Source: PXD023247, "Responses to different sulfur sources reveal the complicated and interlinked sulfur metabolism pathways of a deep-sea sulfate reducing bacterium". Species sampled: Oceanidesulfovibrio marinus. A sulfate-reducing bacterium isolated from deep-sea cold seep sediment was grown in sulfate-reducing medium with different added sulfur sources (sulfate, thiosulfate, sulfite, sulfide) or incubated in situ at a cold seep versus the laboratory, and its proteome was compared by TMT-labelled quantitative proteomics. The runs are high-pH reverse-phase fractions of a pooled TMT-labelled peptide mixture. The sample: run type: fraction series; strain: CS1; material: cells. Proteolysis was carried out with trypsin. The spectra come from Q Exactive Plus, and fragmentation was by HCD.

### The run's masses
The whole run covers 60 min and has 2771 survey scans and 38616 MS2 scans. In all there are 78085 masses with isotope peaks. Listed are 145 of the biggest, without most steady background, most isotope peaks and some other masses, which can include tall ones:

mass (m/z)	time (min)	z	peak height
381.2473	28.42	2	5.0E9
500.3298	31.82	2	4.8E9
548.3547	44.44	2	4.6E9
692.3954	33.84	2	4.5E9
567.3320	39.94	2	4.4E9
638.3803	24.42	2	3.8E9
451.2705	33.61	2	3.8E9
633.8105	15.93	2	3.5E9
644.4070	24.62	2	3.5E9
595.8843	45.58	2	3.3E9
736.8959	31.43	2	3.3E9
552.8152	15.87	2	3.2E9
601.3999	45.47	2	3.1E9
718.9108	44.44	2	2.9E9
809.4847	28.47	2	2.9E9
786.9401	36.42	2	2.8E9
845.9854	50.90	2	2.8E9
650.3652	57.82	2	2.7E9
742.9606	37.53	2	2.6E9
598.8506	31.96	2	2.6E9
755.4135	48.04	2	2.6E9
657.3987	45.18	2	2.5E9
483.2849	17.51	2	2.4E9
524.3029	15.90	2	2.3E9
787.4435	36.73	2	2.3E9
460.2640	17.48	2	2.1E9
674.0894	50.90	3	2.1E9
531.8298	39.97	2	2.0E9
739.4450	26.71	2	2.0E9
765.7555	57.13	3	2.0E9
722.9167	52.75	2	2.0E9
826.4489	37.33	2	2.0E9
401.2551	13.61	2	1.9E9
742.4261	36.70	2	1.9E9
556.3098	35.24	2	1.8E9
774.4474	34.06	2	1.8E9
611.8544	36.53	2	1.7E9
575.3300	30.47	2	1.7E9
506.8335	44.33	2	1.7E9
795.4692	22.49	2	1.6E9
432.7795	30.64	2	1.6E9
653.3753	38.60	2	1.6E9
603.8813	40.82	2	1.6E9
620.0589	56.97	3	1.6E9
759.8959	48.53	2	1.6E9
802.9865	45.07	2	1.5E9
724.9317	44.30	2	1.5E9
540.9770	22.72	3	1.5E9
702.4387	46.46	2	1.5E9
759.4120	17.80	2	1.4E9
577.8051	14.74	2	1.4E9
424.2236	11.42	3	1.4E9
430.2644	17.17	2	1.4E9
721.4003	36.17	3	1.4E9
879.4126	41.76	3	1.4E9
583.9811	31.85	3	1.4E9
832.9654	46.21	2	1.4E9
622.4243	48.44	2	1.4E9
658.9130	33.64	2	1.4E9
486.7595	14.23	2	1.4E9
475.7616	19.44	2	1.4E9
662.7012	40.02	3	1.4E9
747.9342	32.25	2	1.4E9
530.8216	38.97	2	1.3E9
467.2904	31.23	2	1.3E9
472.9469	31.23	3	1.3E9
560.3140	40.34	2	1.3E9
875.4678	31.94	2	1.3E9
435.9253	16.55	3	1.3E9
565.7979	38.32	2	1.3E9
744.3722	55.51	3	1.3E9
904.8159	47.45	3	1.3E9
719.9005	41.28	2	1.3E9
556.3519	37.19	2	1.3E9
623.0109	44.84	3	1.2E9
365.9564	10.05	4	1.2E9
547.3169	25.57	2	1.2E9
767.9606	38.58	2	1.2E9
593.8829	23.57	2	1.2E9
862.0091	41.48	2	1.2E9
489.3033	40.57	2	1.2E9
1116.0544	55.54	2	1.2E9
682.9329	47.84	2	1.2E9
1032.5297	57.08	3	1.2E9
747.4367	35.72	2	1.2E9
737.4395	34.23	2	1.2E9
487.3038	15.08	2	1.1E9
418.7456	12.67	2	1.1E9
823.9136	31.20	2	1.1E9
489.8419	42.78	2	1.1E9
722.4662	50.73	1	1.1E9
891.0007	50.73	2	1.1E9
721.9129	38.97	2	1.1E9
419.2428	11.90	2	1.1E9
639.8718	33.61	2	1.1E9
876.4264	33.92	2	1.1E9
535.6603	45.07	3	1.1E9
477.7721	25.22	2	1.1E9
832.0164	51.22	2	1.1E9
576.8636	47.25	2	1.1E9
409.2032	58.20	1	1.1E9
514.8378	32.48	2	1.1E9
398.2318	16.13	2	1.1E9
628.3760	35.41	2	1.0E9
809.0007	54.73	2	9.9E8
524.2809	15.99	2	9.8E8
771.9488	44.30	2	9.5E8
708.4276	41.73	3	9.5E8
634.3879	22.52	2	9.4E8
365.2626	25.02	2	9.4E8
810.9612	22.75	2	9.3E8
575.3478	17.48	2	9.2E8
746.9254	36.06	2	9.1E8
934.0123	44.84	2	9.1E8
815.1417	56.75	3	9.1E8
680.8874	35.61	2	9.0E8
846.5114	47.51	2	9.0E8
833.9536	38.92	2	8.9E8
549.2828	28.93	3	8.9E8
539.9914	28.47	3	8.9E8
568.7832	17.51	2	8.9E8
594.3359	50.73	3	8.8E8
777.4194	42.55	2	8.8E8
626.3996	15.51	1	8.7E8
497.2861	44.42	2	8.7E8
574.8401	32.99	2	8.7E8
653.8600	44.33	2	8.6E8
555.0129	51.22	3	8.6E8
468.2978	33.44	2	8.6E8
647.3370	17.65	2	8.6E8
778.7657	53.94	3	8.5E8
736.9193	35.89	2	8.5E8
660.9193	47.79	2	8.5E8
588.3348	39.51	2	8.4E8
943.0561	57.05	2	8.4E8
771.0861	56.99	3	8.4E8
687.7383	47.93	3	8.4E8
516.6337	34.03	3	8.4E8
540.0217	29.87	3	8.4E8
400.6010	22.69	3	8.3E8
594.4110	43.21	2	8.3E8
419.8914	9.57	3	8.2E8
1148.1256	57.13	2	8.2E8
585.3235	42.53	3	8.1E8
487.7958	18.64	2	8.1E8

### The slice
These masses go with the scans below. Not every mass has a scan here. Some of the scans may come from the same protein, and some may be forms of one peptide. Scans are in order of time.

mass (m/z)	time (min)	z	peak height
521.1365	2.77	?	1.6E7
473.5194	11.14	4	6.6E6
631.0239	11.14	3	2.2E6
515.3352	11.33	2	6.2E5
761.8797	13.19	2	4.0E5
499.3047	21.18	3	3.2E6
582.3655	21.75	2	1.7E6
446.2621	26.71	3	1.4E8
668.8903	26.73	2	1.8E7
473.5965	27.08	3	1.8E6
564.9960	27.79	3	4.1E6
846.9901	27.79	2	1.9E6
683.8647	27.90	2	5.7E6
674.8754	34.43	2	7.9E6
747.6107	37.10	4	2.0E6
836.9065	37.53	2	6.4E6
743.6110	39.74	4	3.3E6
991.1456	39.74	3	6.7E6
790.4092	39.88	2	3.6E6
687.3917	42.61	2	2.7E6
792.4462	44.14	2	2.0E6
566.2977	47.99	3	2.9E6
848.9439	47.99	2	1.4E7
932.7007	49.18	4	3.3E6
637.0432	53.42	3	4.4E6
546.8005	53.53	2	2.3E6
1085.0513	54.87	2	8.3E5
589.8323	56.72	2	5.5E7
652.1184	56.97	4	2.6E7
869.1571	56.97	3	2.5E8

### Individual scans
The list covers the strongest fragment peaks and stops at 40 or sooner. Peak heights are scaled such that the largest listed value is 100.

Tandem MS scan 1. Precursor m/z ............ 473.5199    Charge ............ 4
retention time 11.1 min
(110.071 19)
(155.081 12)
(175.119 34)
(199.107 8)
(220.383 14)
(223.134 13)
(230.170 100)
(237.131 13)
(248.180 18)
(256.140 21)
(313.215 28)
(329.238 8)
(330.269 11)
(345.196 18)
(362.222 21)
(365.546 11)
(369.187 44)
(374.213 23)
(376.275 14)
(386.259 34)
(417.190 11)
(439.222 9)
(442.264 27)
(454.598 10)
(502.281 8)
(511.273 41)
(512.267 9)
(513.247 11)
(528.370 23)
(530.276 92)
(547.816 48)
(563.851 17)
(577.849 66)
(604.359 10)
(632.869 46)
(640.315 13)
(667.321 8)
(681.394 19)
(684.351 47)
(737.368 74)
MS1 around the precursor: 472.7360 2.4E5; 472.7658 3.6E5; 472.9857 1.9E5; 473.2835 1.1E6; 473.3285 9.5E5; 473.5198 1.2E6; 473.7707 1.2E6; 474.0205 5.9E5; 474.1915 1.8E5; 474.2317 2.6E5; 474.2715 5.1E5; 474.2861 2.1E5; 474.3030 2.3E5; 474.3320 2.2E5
What each peak is: 175.119: y1, 374.213: y3, 511.273: y4, 256.140: y4²⁺, 640.315: y5, 737.368: y6, 369.187: y6²⁺, 547.816: y7²⁺, 365.546: y7³⁺, 604.359: y8²⁺, 632.869: y9²⁺, 681.394: y10²⁺, 454.598: y10³⁺, 345.196: b1, 530.276: b3, 684.351: b5, 577.849: b7²⁺, 512.267: b3-H2O, 513.247: b3-NH3, 667.321: b5-NH3, 502.281: a3, 155.081: int GP, 528.370: int GIK[TMT6plex], 110.071: Imm-H, 230.170: cleaved tag
Assignment: [TMT6plex]-DQGPGIK[TMT6plex]PEHQAR
Confidence in the match: 0.99

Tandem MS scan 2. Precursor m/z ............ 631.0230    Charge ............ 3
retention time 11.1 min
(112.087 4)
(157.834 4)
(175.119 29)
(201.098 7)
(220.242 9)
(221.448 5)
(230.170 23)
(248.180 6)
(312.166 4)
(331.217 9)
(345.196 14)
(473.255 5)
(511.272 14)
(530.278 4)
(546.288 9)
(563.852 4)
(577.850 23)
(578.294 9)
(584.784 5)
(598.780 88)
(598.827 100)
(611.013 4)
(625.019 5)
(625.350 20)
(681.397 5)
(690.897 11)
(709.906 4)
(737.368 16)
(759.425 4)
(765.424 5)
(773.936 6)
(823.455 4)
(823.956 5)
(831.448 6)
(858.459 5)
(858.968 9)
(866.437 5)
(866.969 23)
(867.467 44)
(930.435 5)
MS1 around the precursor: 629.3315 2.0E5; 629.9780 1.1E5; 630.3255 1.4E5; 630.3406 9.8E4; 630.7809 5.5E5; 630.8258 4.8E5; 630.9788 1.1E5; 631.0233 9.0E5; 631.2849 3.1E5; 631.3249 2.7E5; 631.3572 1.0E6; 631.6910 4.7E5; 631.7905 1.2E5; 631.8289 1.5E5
Same neutral mass as scan 1, at another charge and at about the same time. Recurring here: that scan's b1, b3, b7²⁺, y1, y4, y6 and y10²⁺.
What each peak is: 175.119: y1, 511.272: y4, 737.368: y6, 681.397: y10²⁺, 709.906: y11²⁺, 773.936: y12²⁺, 345.196: b1, 473.255: b2, 530.278: b3, 577.850: b7²⁺, 690.897: b9²⁺, 759.425: b10²⁺, 823.455: b11²⁺, 858.968: b12²⁺, 765.424: y12-NH3²⁺, 625.019: p-H2O³⁺, 625.350: p-NH3³⁺, 112.087: Imm-R-NH3, 230.170: cleaved tag, 823.956: b11²⁺ iso1
Assignment: [TMT6plex]-DQGPGIK[TMT6plex]PEHQAR
Confidence in the match: 0.99

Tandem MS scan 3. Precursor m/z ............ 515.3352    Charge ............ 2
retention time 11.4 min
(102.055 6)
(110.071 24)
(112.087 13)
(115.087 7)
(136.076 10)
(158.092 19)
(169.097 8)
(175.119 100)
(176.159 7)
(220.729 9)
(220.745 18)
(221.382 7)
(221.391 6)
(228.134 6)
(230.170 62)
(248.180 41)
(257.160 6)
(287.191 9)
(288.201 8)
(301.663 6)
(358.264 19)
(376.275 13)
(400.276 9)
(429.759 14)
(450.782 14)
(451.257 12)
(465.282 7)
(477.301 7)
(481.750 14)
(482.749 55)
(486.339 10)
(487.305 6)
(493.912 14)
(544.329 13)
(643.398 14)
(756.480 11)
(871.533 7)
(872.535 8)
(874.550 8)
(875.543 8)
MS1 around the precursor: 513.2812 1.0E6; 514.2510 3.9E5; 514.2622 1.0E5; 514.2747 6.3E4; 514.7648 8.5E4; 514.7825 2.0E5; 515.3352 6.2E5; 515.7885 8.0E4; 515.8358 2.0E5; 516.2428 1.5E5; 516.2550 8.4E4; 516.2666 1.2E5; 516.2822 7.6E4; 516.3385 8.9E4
What each peak is: 175.119: y1, 486.339: y4, 544.329: b3, 643.398: b4, 756.480: b5, 158.092: y1-NH3, 257.160: y2-NH3, 102.055: Imm-E, 112.087: Imm-R-NH3, 230.170: cleaved tag
Assignment: K[TMT6plex]GEVIVR
Confidence in the match: 0.25
Not ruled out: [TMT6plex]-KGEVIVR (0.25)
The peaks do not settle the modification site.

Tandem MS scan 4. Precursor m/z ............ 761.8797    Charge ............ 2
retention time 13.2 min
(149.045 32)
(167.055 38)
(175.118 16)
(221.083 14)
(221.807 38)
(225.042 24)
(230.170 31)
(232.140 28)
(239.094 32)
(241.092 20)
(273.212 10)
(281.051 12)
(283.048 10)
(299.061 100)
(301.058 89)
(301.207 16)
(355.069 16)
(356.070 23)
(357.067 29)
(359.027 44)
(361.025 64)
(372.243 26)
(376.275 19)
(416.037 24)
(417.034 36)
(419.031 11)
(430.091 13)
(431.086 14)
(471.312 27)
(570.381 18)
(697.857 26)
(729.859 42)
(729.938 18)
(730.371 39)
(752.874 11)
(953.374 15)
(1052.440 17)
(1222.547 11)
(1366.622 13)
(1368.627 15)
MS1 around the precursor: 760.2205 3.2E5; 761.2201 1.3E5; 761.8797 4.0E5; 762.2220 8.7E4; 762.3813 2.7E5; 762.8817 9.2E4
What each peak is: 175.118: y1, 232.140: y2, 953.374: y10, 1052.440: y11, 1222.547: y13, 301.207: b1, 372.243: b2, 471.312: b3, 570.381: b4, 273.212: a1, 752.874: p-H2O²⁺, 230.170: cleaved tag
Assignment: [TMT6plex]-AAVVC[Carbamidomethyl]GSGGSSEGR
Confidence in the match: 0.90

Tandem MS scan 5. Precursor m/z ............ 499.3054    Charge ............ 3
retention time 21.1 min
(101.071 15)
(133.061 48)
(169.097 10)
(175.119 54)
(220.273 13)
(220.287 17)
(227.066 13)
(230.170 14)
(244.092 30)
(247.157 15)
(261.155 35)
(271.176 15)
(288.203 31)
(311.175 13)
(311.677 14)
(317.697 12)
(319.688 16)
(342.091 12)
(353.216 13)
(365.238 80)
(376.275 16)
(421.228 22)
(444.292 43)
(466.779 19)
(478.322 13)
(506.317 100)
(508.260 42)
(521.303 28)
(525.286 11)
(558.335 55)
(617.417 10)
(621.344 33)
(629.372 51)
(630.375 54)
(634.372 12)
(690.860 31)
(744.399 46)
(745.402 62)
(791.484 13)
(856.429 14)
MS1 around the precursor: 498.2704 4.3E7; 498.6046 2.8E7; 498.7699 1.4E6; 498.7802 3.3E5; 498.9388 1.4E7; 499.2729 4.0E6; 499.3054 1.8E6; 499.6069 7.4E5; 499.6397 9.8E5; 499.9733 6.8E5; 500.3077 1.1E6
What each peak is: 376.275: y1, 617.417: y4, 791.484: y6, 521.303: b3, 261.155: b3²⁺, 317.697: b4²⁺, 353.216: b5²⁺, 230.170: cleaved tag
Assignment: [TMT6plex]-GPHIASSGALK[TMT6plex]
Confidence in the match: 0.90

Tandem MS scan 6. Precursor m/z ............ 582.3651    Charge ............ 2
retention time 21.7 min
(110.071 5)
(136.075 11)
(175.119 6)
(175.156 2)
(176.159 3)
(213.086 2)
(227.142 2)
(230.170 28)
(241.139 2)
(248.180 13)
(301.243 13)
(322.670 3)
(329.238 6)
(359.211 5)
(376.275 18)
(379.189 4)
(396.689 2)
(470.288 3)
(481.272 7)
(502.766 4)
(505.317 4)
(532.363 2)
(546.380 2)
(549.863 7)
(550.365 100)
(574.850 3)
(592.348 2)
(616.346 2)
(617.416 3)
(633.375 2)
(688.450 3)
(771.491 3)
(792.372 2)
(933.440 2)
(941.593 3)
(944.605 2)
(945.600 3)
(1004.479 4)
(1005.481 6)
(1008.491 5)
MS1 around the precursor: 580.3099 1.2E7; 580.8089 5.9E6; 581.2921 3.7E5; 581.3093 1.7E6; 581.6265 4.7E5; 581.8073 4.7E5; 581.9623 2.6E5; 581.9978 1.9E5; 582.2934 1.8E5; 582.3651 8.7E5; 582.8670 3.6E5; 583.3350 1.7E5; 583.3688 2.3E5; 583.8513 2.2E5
What each peak is: 376.275: y1, 546.380: y3, 617.416: y4, 688.450: y5, 329.238: b1, 771.491: y6-CH4SO, 301.243: a1, 550.365: p-CH4SO²⁺, 230.170: cleaved tag
Assignment: [TMT6plex]-VM[Oxidation]AAAVK[TMT6plex]
Confidence in the match: 0.90

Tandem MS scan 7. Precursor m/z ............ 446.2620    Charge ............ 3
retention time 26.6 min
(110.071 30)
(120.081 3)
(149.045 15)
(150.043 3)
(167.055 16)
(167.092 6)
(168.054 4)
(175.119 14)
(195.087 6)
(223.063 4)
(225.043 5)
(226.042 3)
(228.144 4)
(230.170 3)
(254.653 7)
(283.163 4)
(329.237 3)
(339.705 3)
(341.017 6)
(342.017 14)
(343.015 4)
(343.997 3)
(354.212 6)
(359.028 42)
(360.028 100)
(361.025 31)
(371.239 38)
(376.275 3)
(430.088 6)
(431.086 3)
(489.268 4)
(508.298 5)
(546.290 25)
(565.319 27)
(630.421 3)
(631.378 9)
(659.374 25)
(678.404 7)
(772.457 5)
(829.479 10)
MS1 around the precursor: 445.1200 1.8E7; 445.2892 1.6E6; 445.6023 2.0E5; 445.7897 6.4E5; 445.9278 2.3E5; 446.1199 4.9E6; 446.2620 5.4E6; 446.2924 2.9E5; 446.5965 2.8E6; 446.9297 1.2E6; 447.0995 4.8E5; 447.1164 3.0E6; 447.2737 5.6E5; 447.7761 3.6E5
What each peak is: 175.119: y1, 371.239: y3, 508.298: y4, 254.653: y4²⁺, 565.319: y5, 283.163: y5²⁺, 678.404: y6, 339.705: y6²⁺, 329.237: b1, 489.268: b2, 546.290: b3, 659.374: b4, 772.457: b5, 829.479: b6, 354.212: y3-NH3, 631.378: a4, 167.092: int GH-CO, 195.087: int GH, 110.071: Imm-H, 230.170: cleaved tag
Assignment: [TMT6plex]-VC[Carbamidomethyl]GLIGHPVR
Confidence in the match: 0.99

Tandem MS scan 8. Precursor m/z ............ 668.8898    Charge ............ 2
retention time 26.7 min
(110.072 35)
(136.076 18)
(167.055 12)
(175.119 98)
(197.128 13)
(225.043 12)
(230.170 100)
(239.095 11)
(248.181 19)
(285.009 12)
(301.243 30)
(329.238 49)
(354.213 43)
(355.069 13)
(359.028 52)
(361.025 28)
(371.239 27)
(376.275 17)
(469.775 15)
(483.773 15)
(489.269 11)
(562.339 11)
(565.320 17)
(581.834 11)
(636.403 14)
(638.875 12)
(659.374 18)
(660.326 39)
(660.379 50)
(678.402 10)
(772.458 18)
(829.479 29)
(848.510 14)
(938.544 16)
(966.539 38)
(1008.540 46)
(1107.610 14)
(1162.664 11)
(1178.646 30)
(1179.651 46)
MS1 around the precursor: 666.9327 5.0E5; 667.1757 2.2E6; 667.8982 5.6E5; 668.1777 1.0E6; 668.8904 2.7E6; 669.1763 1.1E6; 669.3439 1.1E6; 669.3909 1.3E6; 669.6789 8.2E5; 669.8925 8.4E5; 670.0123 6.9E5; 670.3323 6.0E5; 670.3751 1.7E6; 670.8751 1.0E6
The same neutral mass as scan 7, at another charge and at about the same time. Recurring here: that scan's b2, b4, b5, b6, y1, y3, y5 and y6.
What each peak is: 175.119: y1, 371.239: y3, 565.320: y5, 678.402: y6, 848.510: y8, 1008.540: y9, 329.238: b1, 489.269: b2, 659.374: b4, 772.458: b5, 829.479: b6, 966.539: b7, 483.773: b7²⁺, 1162.664: b9, 581.834: b9²⁺, 354.213: y3-NH3, 301.243: a1, 938.544: a7, 660.379: p-NH3²⁺, 197.128: int PV, 110.072: Imm-H, 230.170: cleaved tag
Assignment: [TMT6plex]-VC[Carbamidomethyl]GLIGHPVR
Confidence in the match: 0.99

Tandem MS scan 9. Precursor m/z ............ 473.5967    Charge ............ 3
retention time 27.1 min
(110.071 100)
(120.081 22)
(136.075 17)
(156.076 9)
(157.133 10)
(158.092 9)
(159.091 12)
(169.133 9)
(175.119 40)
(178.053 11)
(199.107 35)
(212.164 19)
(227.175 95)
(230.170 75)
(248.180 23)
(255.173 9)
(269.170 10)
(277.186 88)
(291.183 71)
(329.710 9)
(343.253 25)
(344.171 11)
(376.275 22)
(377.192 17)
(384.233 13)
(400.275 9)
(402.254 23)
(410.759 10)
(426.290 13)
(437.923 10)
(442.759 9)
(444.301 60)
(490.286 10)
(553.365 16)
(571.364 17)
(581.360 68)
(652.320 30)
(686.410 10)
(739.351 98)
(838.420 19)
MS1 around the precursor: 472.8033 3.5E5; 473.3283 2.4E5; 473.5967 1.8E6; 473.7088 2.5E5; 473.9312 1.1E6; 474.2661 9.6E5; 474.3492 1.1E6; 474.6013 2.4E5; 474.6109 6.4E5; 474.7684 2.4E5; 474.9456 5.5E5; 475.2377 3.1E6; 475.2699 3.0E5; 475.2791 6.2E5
What each peak is: 175.119: y1, 652.320: y5, 739.351: y6, 838.420: y7, 343.253: b1, 444.301: b2, 581.360: b3, 291.183: b3²⁺, 384.233: b5²⁺, 158.092: y1-NH3, 344.171: y2-NH3, 426.290: b2-H2O, 553.365: a3, 110.071: Imm-H, 136.075: Imm-Y, 159.091: Imm-W, 230.170: cleaved tag
Assignment: [TMT6plex]-LTHVSGAYWR
Confidence in the match: 0.99

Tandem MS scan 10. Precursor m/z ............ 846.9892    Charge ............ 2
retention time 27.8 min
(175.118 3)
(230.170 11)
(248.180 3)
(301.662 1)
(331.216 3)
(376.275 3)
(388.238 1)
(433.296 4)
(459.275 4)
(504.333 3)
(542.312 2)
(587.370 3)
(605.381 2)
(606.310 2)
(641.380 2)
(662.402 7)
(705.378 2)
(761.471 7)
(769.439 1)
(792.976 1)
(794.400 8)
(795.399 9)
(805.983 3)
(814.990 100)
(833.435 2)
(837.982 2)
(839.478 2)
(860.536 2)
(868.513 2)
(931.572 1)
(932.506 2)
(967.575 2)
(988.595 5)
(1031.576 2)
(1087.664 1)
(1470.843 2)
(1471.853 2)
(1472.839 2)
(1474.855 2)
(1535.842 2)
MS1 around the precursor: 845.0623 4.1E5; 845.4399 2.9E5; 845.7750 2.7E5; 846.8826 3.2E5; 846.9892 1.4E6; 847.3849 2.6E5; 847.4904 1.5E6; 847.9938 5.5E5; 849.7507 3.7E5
What each peak is: 376.275: y1, 433.296: y2, 504.333: y3, 605.381: y4, 662.402: y5, 761.471: y6, 860.536: y7, 931.572: y8, 988.595: y9, 1087.664: y10, 331.216: b1, 388.238: b2, 459.275: b3, 606.310: b4, 705.378: b5, 833.435: b7, 932.506: b8, 1031.576: b9, 587.370: y4-H2O, 542.312: b4-CH4SO, 641.380: b5-CH4SO, 769.439: b7-CH4SO, 967.575: b9-CH4SO, 814.990: p-CH4SO²⁺, 837.982: p-H2O²⁺, 230.170: cleaved tag
Assignment: [TMT6plex]-TGAM[Oxidation]VGAVVGTAGK[TMT6plex]
Confidence in the match: 0.99

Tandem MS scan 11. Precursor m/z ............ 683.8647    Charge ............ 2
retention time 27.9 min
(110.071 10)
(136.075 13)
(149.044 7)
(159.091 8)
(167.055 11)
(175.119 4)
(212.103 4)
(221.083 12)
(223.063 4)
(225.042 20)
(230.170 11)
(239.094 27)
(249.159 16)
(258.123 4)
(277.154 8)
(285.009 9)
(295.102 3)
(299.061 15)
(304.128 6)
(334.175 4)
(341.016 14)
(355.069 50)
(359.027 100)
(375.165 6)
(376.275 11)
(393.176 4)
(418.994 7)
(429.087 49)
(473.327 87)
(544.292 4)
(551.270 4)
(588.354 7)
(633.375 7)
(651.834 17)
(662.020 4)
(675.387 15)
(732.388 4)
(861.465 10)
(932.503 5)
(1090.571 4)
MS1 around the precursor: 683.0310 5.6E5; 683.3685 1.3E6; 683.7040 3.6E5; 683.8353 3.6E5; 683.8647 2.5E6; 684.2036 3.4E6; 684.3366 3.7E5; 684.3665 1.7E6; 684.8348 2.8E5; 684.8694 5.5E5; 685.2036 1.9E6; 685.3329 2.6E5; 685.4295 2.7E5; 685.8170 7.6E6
What each peak is: 376.275: y1, 473.327: y2, 588.354: y3, 675.387: y4, 861.465: y5, 932.503: y6, 1090.571: y8, 277.154: b2, 334.175: b3, 249.159: a2, 393.176: int YGTA, 136.075: Imm-Y, 159.091: Imm-W, 230.170: cleaved tag
Assignment: IYGTAWSDPK[TMT6plex]
Confidence in the match: 0.99

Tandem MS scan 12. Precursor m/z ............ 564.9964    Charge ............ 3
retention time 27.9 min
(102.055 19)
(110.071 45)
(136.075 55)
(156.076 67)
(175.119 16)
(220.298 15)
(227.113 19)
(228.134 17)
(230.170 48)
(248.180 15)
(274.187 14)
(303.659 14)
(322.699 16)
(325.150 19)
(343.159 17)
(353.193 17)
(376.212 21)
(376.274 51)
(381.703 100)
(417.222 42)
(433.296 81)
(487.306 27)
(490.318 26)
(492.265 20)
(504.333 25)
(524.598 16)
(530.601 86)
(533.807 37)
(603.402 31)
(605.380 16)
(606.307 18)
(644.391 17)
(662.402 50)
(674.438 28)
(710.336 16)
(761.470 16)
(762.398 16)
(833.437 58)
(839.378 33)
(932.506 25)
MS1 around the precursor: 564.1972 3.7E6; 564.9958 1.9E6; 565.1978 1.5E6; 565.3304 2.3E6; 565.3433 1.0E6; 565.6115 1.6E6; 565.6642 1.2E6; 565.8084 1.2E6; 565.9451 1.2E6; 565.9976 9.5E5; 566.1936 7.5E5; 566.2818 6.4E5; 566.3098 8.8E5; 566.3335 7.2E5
The same neutral mass as scan 10, in a different charge state and at about the same time. Shared peaks include scan 10's b7, b8, y1, y2, y3, y4, y5 and y6.
What each peak is: 376.274: y1, 433.296: y2, 504.333: y3, 605.380: y4, 662.402: y5, 761.470: y6, 606.307: b4, 762.398: b6, 833.437: b7, 932.506: b8, 487.306: y3-NH3, 644.391: y5-H2O, 322.699: y5-H2O²⁺, 228.134: int VGA, 230.170: cleaved tag
Assignment: [TMT6plex]-TGAM[Oxidation]VGAVVGTAGK[TMT6plex]
Confidence in the match: 0.99

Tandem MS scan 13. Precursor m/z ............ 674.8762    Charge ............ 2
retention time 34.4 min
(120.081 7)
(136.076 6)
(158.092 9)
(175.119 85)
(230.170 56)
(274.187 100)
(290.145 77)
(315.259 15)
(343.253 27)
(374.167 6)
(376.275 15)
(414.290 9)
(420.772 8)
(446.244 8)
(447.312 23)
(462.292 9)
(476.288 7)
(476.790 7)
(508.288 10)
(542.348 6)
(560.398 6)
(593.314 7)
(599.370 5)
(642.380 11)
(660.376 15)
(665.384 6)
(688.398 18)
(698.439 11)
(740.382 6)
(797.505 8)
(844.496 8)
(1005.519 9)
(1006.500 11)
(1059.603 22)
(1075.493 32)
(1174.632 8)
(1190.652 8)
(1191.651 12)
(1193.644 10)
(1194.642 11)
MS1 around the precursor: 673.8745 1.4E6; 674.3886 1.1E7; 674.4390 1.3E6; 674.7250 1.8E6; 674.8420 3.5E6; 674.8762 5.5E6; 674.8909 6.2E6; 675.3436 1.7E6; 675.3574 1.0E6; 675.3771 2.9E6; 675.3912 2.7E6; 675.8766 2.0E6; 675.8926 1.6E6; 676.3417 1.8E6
What each peak is: 175.119: y1, 290.145: y2, 1006.500: y9, 343.253: b1, 414.290: b2, 542.348: b3, 599.370: b4, 698.439: b5, 797.505: b6, 1059.603: b8, 1174.632: b9, 158.092: y1-NH3, 315.259: a1, 120.081: Imm-F, 230.170: cleaved tag
Assignment: [TMT6plex]-LAQGVVFDDR
Confidence in the match: 0.99

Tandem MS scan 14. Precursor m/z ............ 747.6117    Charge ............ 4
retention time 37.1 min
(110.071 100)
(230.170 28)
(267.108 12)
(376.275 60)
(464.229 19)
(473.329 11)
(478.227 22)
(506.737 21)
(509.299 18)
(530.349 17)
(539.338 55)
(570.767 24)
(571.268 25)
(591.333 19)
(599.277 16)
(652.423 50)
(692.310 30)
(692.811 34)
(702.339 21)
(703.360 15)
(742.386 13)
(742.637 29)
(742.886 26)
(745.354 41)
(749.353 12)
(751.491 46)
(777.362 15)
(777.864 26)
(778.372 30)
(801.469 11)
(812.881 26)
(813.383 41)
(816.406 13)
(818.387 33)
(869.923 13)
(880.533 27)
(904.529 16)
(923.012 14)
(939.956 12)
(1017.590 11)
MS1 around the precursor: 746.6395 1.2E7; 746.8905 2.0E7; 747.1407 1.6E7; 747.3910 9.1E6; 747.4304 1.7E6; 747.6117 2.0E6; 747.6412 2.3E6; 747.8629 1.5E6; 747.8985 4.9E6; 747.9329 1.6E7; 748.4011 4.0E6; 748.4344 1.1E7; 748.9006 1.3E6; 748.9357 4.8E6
What each peak is: 376.275: y1, 473.329: y2, 530.349: y3, 818.387: y20³⁺, 110.071: Imm-H, 230.170: cleaved tag
Assignment: [TMT6plex]-SAM[Oxidation]ESHDLPYDINEGDGAFYGPK[TMT6plex]
Confidence in the match: 0.60

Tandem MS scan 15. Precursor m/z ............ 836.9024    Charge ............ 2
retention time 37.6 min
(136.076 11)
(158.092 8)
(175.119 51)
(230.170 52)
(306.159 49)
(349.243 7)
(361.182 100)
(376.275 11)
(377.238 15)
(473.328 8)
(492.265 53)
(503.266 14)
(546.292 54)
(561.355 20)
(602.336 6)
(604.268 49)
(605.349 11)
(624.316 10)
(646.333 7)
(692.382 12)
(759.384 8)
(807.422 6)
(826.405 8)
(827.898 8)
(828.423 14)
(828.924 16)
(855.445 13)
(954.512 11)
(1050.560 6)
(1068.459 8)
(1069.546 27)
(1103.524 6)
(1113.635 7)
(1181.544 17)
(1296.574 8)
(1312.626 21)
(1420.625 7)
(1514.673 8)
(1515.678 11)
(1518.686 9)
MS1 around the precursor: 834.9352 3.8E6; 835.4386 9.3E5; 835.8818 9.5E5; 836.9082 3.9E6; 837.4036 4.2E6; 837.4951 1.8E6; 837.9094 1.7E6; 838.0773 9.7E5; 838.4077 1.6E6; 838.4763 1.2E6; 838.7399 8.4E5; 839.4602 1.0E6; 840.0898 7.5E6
What each peak is: 175.119: y1, 361.182: y3, 604.268: y5, 1068.459: y9, 1181.544: y10, 1296.574: y11, 377.238: b1, 492.265: b2, 605.349: b3, 692.382: b4, 855.445: b5, 954.512: b6, 1069.546: b7, 1312.626: b9, 158.092: y1-NH3, 349.243: a1, 827.898: p-H2O²⁺, 136.076: Imm-Y, 230.170: cleaved tag
Assignment: [TMT6plex]-FDLSYVDQDGER
Confidence in the match: 0.99

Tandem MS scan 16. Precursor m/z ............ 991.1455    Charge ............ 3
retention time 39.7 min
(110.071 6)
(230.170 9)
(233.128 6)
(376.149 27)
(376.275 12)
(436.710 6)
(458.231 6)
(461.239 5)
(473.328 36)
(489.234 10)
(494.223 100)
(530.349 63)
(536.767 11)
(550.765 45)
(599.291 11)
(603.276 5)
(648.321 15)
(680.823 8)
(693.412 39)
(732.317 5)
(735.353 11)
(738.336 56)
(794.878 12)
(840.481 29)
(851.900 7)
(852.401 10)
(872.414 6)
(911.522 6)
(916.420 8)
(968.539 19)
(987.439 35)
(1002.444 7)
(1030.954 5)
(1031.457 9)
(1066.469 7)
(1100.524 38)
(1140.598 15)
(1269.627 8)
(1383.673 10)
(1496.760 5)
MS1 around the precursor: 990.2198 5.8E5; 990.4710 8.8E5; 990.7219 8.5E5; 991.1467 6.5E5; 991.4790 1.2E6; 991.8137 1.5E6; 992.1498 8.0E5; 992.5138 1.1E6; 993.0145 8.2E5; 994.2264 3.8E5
What each peak is: 376.275: y1, 473.328: y2, 530.349: y3, 693.412: y4, 840.481: y5, 911.522: y6, 968.539: y7, 1269.627: y10, 1383.673: y11, 1496.760: y12, 648.321: b4, 735.353: b5, 872.414: b6, 436.710: b6²⁺, 987.439: b7, 494.223: b7²⁺, 1100.524: b8, 550.765: b8²⁺, 599.291: b9²⁺, 680.823: b10²⁺, 738.336: b11²⁺, 794.878: b12²⁺, 851.900: b13²⁺, 916.420: b14²⁺, 1002.444: b16²⁺, 1030.954: b17²⁺, 1066.469: b18²⁺, 376.149: int PYD, 489.234: int DLPY, 603.276: int PYDIN, 732.317: int PYDINE, 110.071: Imm-H, 230.170: cleaved tag, 852.401: b13²⁺ iso1, 1031.457: b17²⁺ iso1
Assignment: [TMT6plex]-SAMESHDLPYDINEGDGAFYGPK[TMT6plex]
Confidence in the match: 0.99

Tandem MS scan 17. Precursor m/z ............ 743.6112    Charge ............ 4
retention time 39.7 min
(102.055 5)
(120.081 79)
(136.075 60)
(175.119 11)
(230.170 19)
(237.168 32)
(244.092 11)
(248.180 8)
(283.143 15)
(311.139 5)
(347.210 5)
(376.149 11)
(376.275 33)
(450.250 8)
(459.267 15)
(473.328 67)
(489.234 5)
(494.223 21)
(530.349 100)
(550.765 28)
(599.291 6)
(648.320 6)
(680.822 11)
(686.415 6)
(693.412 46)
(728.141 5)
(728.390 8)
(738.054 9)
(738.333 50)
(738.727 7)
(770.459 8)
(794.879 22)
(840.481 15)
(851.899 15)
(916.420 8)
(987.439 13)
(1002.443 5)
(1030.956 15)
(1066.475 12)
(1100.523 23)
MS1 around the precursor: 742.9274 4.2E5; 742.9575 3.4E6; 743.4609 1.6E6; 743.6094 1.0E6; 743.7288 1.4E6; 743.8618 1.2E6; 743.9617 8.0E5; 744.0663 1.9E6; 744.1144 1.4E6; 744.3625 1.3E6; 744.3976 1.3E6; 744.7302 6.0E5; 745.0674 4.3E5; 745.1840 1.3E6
Same neutral mass as scan 16, in a different charge state and at about the same time. The peaks in common include scan 16's b16²⁺, b17²⁺, b18²⁺, y1, y2, y3, y4 and y5.
What each peak is: 376.275: y1, 473.328: y2, 237.168: y2²⁺, 530.349: y3, 693.412: y4, 347.210: y4²⁺, 840.481: y5, 648.320: b4, 987.439: b7, 494.223: b7²⁺, 1100.523: b8, 550.765: b8²⁺, 599.291: b9²⁺, 680.822: b10²⁺, 738.333: b11²⁺, 794.879: b12²⁺, 851.899: b13²⁺, 916.420: b14²⁺, 1002.443: b16²⁺, 1030.956: b17²⁺, 1066.475: b18²⁺, 244.092: int NE, 283.143: int FY-CO, 311.139: int FY, 376.149: int PYD, 489.234: int DLPY, 102.055: Imm-E, 120.081: Imm-F, 136.075: Imm-Y, 230.170: cleaved tag
Assignment: [TMT6plex]-SAMESHDLPYDINEGDGAFYGPK[TMT6plex]
Confidence in the match: 0.99

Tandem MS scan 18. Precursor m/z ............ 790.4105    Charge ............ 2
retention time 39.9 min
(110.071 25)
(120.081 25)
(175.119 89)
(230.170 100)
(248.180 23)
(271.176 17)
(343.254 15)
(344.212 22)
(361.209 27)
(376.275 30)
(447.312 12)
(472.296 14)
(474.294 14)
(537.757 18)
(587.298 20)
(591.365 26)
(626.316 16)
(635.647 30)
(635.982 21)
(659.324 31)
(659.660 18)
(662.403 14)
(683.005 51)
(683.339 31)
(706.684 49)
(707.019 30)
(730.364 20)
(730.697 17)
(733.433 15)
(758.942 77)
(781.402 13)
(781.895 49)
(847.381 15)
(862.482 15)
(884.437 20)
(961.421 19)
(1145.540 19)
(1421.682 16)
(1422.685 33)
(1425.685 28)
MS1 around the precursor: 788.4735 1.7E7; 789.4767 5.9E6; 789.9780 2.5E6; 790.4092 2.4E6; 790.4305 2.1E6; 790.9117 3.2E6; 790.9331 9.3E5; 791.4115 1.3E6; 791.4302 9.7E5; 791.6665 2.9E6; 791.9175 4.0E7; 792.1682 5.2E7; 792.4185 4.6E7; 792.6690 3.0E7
What each peak is: 175.119: y1, 733.433: y6, 862.482: y7, 344.212: b1, 587.298: b3, 847.381: b5, 961.421: b6, 1145.540: b8, 271.176: y2-NH3, 781.402: p-H2O²⁺, 781.895: p-NH3²⁺, 120.081: Imm-F, 230.170: cleaved tag
Assignment: [TMT6plex]-NNEMENLAFIR
Confidence in the match: 0.99

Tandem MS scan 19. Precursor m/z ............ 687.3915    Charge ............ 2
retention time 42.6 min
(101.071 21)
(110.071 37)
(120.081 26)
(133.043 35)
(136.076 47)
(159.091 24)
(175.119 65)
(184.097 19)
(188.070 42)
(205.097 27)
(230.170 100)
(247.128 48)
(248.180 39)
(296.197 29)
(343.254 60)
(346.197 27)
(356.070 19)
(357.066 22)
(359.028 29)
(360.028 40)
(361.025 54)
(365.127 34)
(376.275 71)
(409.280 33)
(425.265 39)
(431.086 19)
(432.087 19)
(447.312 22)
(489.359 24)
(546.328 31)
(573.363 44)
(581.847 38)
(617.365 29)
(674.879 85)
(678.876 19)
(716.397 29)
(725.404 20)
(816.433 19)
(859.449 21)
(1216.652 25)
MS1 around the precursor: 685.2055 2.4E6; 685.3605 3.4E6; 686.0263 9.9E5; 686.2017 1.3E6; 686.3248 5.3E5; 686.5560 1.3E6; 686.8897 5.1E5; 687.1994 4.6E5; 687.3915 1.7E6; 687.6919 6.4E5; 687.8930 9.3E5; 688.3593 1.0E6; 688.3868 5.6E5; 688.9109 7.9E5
What each peak is: 175.119: y1, 859.449: b5, 678.876: p-NH3²⁺, 101.071: Imm-Q, 159.091: Imm-W, 230.170: cleaved tag
Assignment: [TMT6plex]-WQVSEILNR
Confidence in the match: 0.90

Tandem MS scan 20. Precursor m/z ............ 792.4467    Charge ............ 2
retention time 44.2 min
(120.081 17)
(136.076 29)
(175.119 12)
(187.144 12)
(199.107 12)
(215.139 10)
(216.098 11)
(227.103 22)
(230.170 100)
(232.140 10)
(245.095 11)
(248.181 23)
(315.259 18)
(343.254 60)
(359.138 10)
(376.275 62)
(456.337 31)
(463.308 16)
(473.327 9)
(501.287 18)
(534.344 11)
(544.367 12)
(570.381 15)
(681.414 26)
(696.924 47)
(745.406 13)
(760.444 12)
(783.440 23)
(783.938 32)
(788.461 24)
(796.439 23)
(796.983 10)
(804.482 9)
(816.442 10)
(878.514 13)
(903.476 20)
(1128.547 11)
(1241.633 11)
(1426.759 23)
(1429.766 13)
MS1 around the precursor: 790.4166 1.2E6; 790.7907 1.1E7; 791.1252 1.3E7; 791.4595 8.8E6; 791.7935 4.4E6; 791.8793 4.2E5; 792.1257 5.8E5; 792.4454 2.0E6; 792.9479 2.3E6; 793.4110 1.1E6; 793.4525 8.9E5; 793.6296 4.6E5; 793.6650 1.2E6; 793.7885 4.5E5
What each peak is: none
Assignment: no reliable match

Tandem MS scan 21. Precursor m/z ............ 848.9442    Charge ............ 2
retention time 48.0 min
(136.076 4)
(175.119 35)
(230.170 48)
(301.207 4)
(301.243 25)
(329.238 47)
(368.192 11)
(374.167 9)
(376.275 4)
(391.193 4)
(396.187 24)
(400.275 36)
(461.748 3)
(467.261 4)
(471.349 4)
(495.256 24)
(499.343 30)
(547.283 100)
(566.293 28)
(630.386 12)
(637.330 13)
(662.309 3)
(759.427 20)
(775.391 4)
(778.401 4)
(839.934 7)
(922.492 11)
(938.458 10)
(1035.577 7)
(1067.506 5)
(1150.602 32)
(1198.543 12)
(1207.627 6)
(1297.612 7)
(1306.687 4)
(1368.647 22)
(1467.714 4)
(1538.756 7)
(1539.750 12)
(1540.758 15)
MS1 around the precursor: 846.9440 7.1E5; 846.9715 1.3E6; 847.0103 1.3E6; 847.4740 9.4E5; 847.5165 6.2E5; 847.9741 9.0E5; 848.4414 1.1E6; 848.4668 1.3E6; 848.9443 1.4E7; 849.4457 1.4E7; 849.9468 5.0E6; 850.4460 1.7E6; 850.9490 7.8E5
What each peak is: 175.119: y1, 391.193: y3, 547.283: y5, 662.309: y6, 775.391: y7, 938.458: y8, 1067.506: y9, 1198.543: y10, 1297.612: y11, 1368.647: y12, 329.238: b1, 400.275: b2, 499.343: b3, 630.386: b4, 759.427: b5, 922.492: b6, 1035.577: b7, 1150.602: b8, 1207.627: b9, 1306.687: b10, 374.167: y3-NH3, 301.243: a1, 471.349: a3, 839.934: p-H2O²⁺, 136.076: Imm-Y, 230.170: cleaved tag
Assignment: [TMT6plex]-VAVMEYLDGVSER
Confidence in the match: 0.99

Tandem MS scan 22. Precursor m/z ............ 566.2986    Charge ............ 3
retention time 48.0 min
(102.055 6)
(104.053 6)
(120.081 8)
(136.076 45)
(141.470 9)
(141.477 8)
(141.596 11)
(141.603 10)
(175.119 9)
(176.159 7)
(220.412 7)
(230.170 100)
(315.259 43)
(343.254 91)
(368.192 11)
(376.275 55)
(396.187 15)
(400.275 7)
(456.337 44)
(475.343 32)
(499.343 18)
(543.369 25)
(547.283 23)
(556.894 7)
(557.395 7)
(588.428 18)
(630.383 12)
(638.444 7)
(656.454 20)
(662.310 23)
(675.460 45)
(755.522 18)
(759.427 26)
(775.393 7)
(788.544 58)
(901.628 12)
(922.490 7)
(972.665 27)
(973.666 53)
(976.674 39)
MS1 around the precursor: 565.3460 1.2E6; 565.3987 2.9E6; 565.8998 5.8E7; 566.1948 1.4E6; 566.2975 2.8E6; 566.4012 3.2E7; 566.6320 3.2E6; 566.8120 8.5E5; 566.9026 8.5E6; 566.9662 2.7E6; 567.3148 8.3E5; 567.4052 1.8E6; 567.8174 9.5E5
Same neutral mass as scan 21, at another charge and at about the same time. Recurring here: that scan's b3, b4, b5, b6, y1, y5, y6 and y7.
What each peak is: 175.119: y1, 547.283: y5, 662.310: y6, 775.393: y7, 400.275: b2, 499.343: b3, 630.383: b4, 759.427: b5, 922.490: b6, 102.055: Imm-E, 104.053: Imm-M, 136.076: Imm-Y, 230.170: cleaved tag
Assignment: [TMT6plex]-VAVMEYLDGVSER
Confidence in the match: 0.99

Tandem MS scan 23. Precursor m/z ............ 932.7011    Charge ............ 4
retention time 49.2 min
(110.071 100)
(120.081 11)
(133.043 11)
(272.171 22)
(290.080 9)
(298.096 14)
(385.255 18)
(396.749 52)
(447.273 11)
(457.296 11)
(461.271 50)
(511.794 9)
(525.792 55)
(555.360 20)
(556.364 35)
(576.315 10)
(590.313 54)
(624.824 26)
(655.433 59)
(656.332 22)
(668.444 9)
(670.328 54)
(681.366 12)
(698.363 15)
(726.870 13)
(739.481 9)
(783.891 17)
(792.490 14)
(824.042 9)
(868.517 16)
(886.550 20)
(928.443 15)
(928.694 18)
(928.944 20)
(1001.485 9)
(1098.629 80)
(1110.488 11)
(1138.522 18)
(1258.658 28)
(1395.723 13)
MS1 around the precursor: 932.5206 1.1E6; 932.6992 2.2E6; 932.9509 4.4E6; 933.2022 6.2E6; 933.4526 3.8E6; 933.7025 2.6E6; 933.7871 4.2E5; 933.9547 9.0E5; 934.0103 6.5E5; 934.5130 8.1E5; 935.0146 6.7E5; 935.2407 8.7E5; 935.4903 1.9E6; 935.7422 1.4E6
What each peak is: 272.171: y2, 385.255: y3, 555.360: y5, 668.444: y6, 739.481: y7, 886.550: y8, 1098.629: y10, 1258.658: y11, 1395.723: y12, 698.363: y12²⁺, 1001.485: y17²⁺, 1138.522: y19²⁺, 457.296: b2, 556.364: b3, 655.433: b4, 792.490: b5, 396.749: b5²⁺, 461.271: b6²⁺, 525.792: b7²⁺, 590.313: b8²⁺, 670.328: b9²⁺, 726.870: b10²⁺, 783.891: b11²⁺, 1110.488: b16²⁺, 824.042: b18³⁺, 928.443: p-NH3⁴⁺, 290.080: int EC[Carbamidomethyl], 298.096: int HC[Carbamidomethyl], 110.071: Imm-H, 120.081: Imm-F, 133.043: Imm-C(cam), 928.694: p-NH3⁴⁺ iso1, 928.944: p-NH3⁴⁺ iso2
Assignment: [TMT6plex]-VQVVHEEEC[Carbamidomethyl]INC[Carbamidomethyl]GFC[Carbamidomethyl]ELHC[Carbamidomethyl]PDFAIAVLPR
Confidence in the match: 0.99

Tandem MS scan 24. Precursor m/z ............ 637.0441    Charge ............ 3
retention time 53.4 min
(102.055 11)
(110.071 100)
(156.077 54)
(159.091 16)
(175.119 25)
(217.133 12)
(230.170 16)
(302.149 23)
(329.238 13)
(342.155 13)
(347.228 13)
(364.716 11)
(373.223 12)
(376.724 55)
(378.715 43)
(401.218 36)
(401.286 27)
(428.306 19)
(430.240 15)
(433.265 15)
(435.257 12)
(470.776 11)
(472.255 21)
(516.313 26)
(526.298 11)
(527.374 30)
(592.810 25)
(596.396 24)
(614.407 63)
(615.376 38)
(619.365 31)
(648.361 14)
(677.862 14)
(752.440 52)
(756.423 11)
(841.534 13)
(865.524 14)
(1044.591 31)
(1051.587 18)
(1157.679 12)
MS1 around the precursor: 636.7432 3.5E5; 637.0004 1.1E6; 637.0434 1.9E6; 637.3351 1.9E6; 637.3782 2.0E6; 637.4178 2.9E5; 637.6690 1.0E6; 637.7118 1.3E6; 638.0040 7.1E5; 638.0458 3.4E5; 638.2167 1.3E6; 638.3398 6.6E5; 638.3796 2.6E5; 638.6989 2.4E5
What each peak is: 175.119: y1, 401.286: y3, 516.313: y4, 615.376: y5, 752.440: y6, 376.724: y6²⁺, 865.524: y7, 433.265: y7²⁺, 1051.587: y9, 526.298: y9²⁺, 648.361: y11²⁺, 329.238: b1, 428.306: b2, 527.374: b3, 614.407: b4, 1044.591: b8, 1157.679: b9, 596.396: b4-H2O, 302.149: int PFG, 102.055: Imm-E, 110.071: Imm-H, 230.170: cleaved tag
Assignment: [TMT6plex]-VVVSPFGEIHVDILR
Confidence in the match: 0.99

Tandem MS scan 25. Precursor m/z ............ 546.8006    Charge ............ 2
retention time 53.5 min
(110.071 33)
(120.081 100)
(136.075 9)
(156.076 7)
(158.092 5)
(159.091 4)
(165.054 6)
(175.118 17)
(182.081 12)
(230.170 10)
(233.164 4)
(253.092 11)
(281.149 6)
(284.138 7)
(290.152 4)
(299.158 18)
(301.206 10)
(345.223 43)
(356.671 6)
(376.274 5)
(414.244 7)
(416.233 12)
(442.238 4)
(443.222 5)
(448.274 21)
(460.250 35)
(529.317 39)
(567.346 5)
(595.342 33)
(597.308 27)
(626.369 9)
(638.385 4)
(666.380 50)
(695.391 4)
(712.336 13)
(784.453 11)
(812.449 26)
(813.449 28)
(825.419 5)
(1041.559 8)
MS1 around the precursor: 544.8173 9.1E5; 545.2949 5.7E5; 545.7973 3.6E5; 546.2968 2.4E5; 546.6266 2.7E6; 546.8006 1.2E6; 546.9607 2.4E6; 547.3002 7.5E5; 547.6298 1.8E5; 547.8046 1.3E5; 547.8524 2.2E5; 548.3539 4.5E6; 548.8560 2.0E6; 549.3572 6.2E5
What each peak is: 182.081: y1, 281.149: y2, 301.206: b1, 416.233: b2, 529.317: b3, 626.369: b4, 812.449: b5, 784.453: a5, 136.075: Imm-Y, 159.091: Imm-W, 230.170: cleaved tag
Assignment: [TMT6plex]-ADLPWVY
Confidence in the match: 0.99

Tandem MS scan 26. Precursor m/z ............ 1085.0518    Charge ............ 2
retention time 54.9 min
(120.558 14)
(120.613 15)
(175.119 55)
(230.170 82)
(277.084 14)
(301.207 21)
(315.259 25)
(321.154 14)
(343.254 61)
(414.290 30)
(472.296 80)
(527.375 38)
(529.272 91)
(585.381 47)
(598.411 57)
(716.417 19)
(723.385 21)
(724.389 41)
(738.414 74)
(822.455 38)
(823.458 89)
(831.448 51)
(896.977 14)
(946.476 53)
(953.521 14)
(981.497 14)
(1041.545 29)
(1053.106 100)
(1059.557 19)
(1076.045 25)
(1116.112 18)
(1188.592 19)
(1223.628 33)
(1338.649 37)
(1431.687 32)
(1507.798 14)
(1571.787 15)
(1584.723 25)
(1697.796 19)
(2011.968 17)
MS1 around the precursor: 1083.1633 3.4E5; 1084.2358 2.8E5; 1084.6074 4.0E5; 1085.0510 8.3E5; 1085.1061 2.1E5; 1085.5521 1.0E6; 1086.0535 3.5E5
What each peak is: 175.119: y1, 738.414: y6, 981.497: y8, 1223.628: y10, 1338.649: y11, 1584.723: y13, 1697.796: y14, 343.254: b1, 472.296: b2, 585.381: b3, 716.417: b4, 831.448: b5, 946.476: b6, 1059.557: b7, 1188.592: b8, 1431.687: b10, 321.154: y2-NH3, 1041.545: b7-H2O, 315.259: a1, 1076.045: p-H2O²⁺, 230.170: cleaved tag
Assignment: [TMT6plex]-LEIMDDLEQDTVSIYR
Confidence in the match: 0.99

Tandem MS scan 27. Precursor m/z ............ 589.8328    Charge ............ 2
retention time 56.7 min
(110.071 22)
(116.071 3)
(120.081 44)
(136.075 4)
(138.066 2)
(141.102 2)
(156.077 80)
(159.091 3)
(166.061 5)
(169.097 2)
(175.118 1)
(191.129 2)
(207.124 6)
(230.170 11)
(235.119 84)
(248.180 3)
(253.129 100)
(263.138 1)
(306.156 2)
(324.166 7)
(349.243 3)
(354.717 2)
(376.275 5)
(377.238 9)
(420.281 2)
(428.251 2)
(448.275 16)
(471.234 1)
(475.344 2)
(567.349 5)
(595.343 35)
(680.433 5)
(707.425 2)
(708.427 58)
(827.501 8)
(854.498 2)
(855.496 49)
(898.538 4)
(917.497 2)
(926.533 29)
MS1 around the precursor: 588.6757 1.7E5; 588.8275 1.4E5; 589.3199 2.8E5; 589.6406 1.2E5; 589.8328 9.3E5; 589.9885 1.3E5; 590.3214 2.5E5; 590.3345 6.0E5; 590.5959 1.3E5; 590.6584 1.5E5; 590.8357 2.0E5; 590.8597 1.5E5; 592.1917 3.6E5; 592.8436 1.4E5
What each peak is: 156.077: y1, 253.129: y2, 324.166: y3, 471.234: y4, 377.238: b1, 448.275: b2, 595.343: b3, 708.427: b4, 855.496: b5, 926.533: b6, 138.066: y1-H2O, 235.119: y2-H2O, 306.156: y3-H2O, 349.243: a1, 420.281: a2, 567.349: a3, 680.433: a4, 827.501: a5, 898.538: a6, 141.102: int AP-CO, 169.097: int AP, 110.071: Imm-H, 120.081: Imm-F, 230.170: cleaved tag
Assignment: [TMT6plex]-FAFLFAPH
Confidence in the match: 0.99

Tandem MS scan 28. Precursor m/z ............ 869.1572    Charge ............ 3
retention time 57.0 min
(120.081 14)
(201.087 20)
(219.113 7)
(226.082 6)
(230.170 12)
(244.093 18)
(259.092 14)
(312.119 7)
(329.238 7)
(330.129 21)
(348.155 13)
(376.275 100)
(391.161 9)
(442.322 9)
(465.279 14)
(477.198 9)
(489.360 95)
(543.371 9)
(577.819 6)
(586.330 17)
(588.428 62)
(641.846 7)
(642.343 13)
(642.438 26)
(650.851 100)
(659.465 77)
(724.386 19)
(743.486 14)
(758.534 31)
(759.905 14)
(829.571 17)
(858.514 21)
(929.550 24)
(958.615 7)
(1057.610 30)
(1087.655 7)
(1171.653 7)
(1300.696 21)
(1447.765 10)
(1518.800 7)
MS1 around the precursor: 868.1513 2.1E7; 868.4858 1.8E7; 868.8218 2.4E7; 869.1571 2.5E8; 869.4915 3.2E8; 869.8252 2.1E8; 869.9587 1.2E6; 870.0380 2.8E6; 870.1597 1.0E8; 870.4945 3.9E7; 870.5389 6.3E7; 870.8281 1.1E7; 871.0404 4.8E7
What each peak is: 376.275: y1, 489.360: y2, 588.428: y3, 659.465: y4, 758.534: y5, 829.571: y6, 958.615: y7, 1087.655: y8, 329.238: b1, 442.322: b2, 543.371: b3, 642.438: b4, 743.486: b5, 858.514: b6, 929.550: b7, 1057.610: b8, 1171.653: b9, 1300.696: b10, 1447.765: b11, 1518.800: b12, 201.087: int AE, 219.113: int FA, 226.082: int NE-H2O, 244.093: int NE, 259.092: int EE, 312.119: int AEE-H2O, 330.129: int AEE, 348.155: int EFA, 391.161: int NEF, 477.198: int EFAE, 120.081: Imm-F, 230.170: cleaved tag
Assignment: [TMT6plex]-VLTVTDAQNEFAEEAVAVLK[TMT6plex]
Confidence in the match: 0.99

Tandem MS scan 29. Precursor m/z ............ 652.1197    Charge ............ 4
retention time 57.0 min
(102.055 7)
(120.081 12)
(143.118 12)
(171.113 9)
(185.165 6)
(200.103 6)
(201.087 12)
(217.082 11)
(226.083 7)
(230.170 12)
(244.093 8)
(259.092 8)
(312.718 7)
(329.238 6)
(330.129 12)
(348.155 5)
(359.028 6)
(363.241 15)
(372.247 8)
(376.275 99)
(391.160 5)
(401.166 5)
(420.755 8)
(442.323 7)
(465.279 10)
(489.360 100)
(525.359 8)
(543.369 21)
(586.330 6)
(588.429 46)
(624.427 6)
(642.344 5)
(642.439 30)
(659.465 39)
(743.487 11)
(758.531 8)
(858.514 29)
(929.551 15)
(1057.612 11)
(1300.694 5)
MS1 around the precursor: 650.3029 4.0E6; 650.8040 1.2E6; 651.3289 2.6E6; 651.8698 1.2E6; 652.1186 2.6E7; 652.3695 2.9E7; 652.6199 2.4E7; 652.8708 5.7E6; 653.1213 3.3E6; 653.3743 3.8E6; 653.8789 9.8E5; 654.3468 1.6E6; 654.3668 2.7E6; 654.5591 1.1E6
The same neutral mass as scan 28, at another charge and at about the same time. Recurring here: that scan's b7, b8, b10, y1, y2, y3, y4 and y5.
What each peak is: 376.275: y1, 489.360: y2, 588.429: y3, 659.465: y4, 758.531: y5, 329.238: b1, 442.323: b2, 543.369: b3, 642.439: b4, 743.487: b5, 858.514: b6, 929.551: b7, 1057.612: b8, 1300.694: b10, 525.359: b3-H2O, 624.427: b4-H2O, 143.118: int AV-CO, 171.113: int AV, 200.103: int AQ, 201.087: int AE, 217.082: int TD, 226.083: int NE-H2O, 244.093: int NE, 259.092: int EE, 330.129: int AEE, 348.155: int EFA, 391.160: int NEF, 401.166: int AEEA, 102.055: Imm-E, 120.081: Imm-F, 230.170: cleaved tag
Assignment: [TMT6plex]-VLTVTDAQNEFAEEAVAVLK[TMT6plex]
Confidence in the match: 0.99

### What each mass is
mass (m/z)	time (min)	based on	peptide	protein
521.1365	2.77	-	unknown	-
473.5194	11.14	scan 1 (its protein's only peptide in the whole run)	[TMT6plex]-DQGPGIK[TMT6plex]PEHQAR	histidine kinase (A0A6P1ZCE0) (rests on one peptide)
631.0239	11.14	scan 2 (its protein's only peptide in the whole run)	[TMT6plex]-DQGPGIK[TMT6plex]PEHQAR	histidine kinase (A0A6P1ZCE0) (rests on one peptide)
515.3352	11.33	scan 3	K[TMT6plex]GEVIVR (only a guess)	Cyclic nucleotide-binding protein (A0A6P1ZHI2), if the peptide is right
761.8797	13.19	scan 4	[TMT6plex]-AAVVC[Carbamidomethyl]GSGGSSEGR	trpD
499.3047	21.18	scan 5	[TMT6plex]-GPHIASSGALK[TMT6plex]	thrS
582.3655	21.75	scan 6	[TMT6plex]-VM[Oxidation]AAAVK[TMT6plex]	thrS
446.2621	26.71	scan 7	[TMT6plex]-VC[Carbamidomethyl]GLIGHPVR	aroE
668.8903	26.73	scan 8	[TMT6plex]-VC[Carbamidomethyl]GLIGHPVR	aroE
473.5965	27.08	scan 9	[TMT6plex]-LTHVSGAYWR	thrS
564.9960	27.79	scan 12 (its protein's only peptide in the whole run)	[TMT6plex]-TGAM[Oxidation]VGAVVGTAGK[TMT6plex]	UPF0173 metal-dependent hydrolase E8L03_19450 (A0ABX6NJV4) (rests on one peptide)
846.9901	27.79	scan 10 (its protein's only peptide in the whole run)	[TMT6plex]-TGAM[Oxidation]VGAVVGTAGK[TMT6plex]	UPF0173 metal-dependent hydrolase E8L03_19450 (A0ABX6NJV4) (rests on one peptide)
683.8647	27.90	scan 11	IYGTAWSDPK[TMT6plex]	thrS
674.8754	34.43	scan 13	[TMT6plex]-LAQGVVFDDR	Cyclic nucleotide-binding protein (A0A6P1ZHI2)
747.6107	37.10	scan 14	[TMT6plex]-SAM[Oxidation]ESHDLPYDINEGDGAFYGPK[TMT6plex] (uncertain)	thrS, if the peptide is right
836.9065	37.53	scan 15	[TMT6plex]-FDLSYVDQDGER	thrS
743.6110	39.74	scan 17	[TMT6plex]-SAMESHDLPYDINEGDGAFYGPK[TMT6plex]	thrS
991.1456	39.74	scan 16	[TMT6plex]-SAMESHDLPYDINEGDGAFYGPK[TMT6plex]	thrS
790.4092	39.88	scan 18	[TMT6plex]-NNEMENLAFIR	Cyclic nucleotide-binding protein (A0A6P1ZHI2)
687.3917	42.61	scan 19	[TMT6plex]-WQVSEILNR	Cyclic nucleotide-binding protein (A0A6P1ZHI2)
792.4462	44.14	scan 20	unknown	-
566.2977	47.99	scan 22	[TMT6plex]-VAVMEYLDGVSER	aroE
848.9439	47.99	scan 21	[TMT6plex]-VAVMEYLDGVSER	aroE
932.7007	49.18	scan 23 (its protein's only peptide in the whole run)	[TMT6plex]-VQVVHEEEC[Carbamidomethyl]INC[Carbamidomethyl]GFC[Carbamidomethyl]ELHC[Carbamidomethyl]PDFAIAVLPR	4Fe-4S dicluster domain-containing protein (A0A6P1ZG79) (rests on one peptide)
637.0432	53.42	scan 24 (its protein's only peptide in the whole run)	[TMT6plex]-VVVSPFGEIHVDILR	Methyltransferase domain-containing protein (A0A6P1ZCB1) (rests on one peptide)
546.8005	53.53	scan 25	[TMT6plex]-ADLPWVY	aroE
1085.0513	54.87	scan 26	[TMT6plex]-LEIMDDLEQDTVSIYR	thrS
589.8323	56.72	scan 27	[TMT6plex]-FAFLFAPH	trpD
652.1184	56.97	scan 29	[TMT6plex]-VLTVTDAQNEFAEEAVAVLK[TMT6plex]	thrS
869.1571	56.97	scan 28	[TMT6plex]-VLTVTDAQNEFAEEAVAVLK[TMT6plex]	thrS

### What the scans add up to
- Scans 4 and 27: 2 peptides of Anthranilate phosphoribosyltransferase (trpD, A0A6P1ZL23). These scans cover residues 152-159 and 220-233 of its 339 residues.
- Scans 5, 6, 9, 11, 15, 16, 17, 26, 28 and 29: 8 peptides of Threonine--tRNA ligase (thrS, A0ABX6NJM7). These scans cover residues 78-84, 157-172, 182-192, 196-205, 216-225, 441-463, 491-502 and 542-561 of its 651 residues. Scan 14 may belong here too.
- Scans 7, 8, 21, 22 and 25: 3 peptides of Shikimate dehydrogenase (NADP(+)) (aroE, A0ABX6NK50). These scans cover residues 14-23, 38-44 and 77-89 of its 279 residues.
- Scans 13, 18 and 19: 3 peptides of Cyclic nucleotide-binding protein (DQK91_15115, A0A6P1ZHI2). These scans cover residues 137-145, 157-167 and 176-185 of its 785 residues. Scan 3 may belong here too.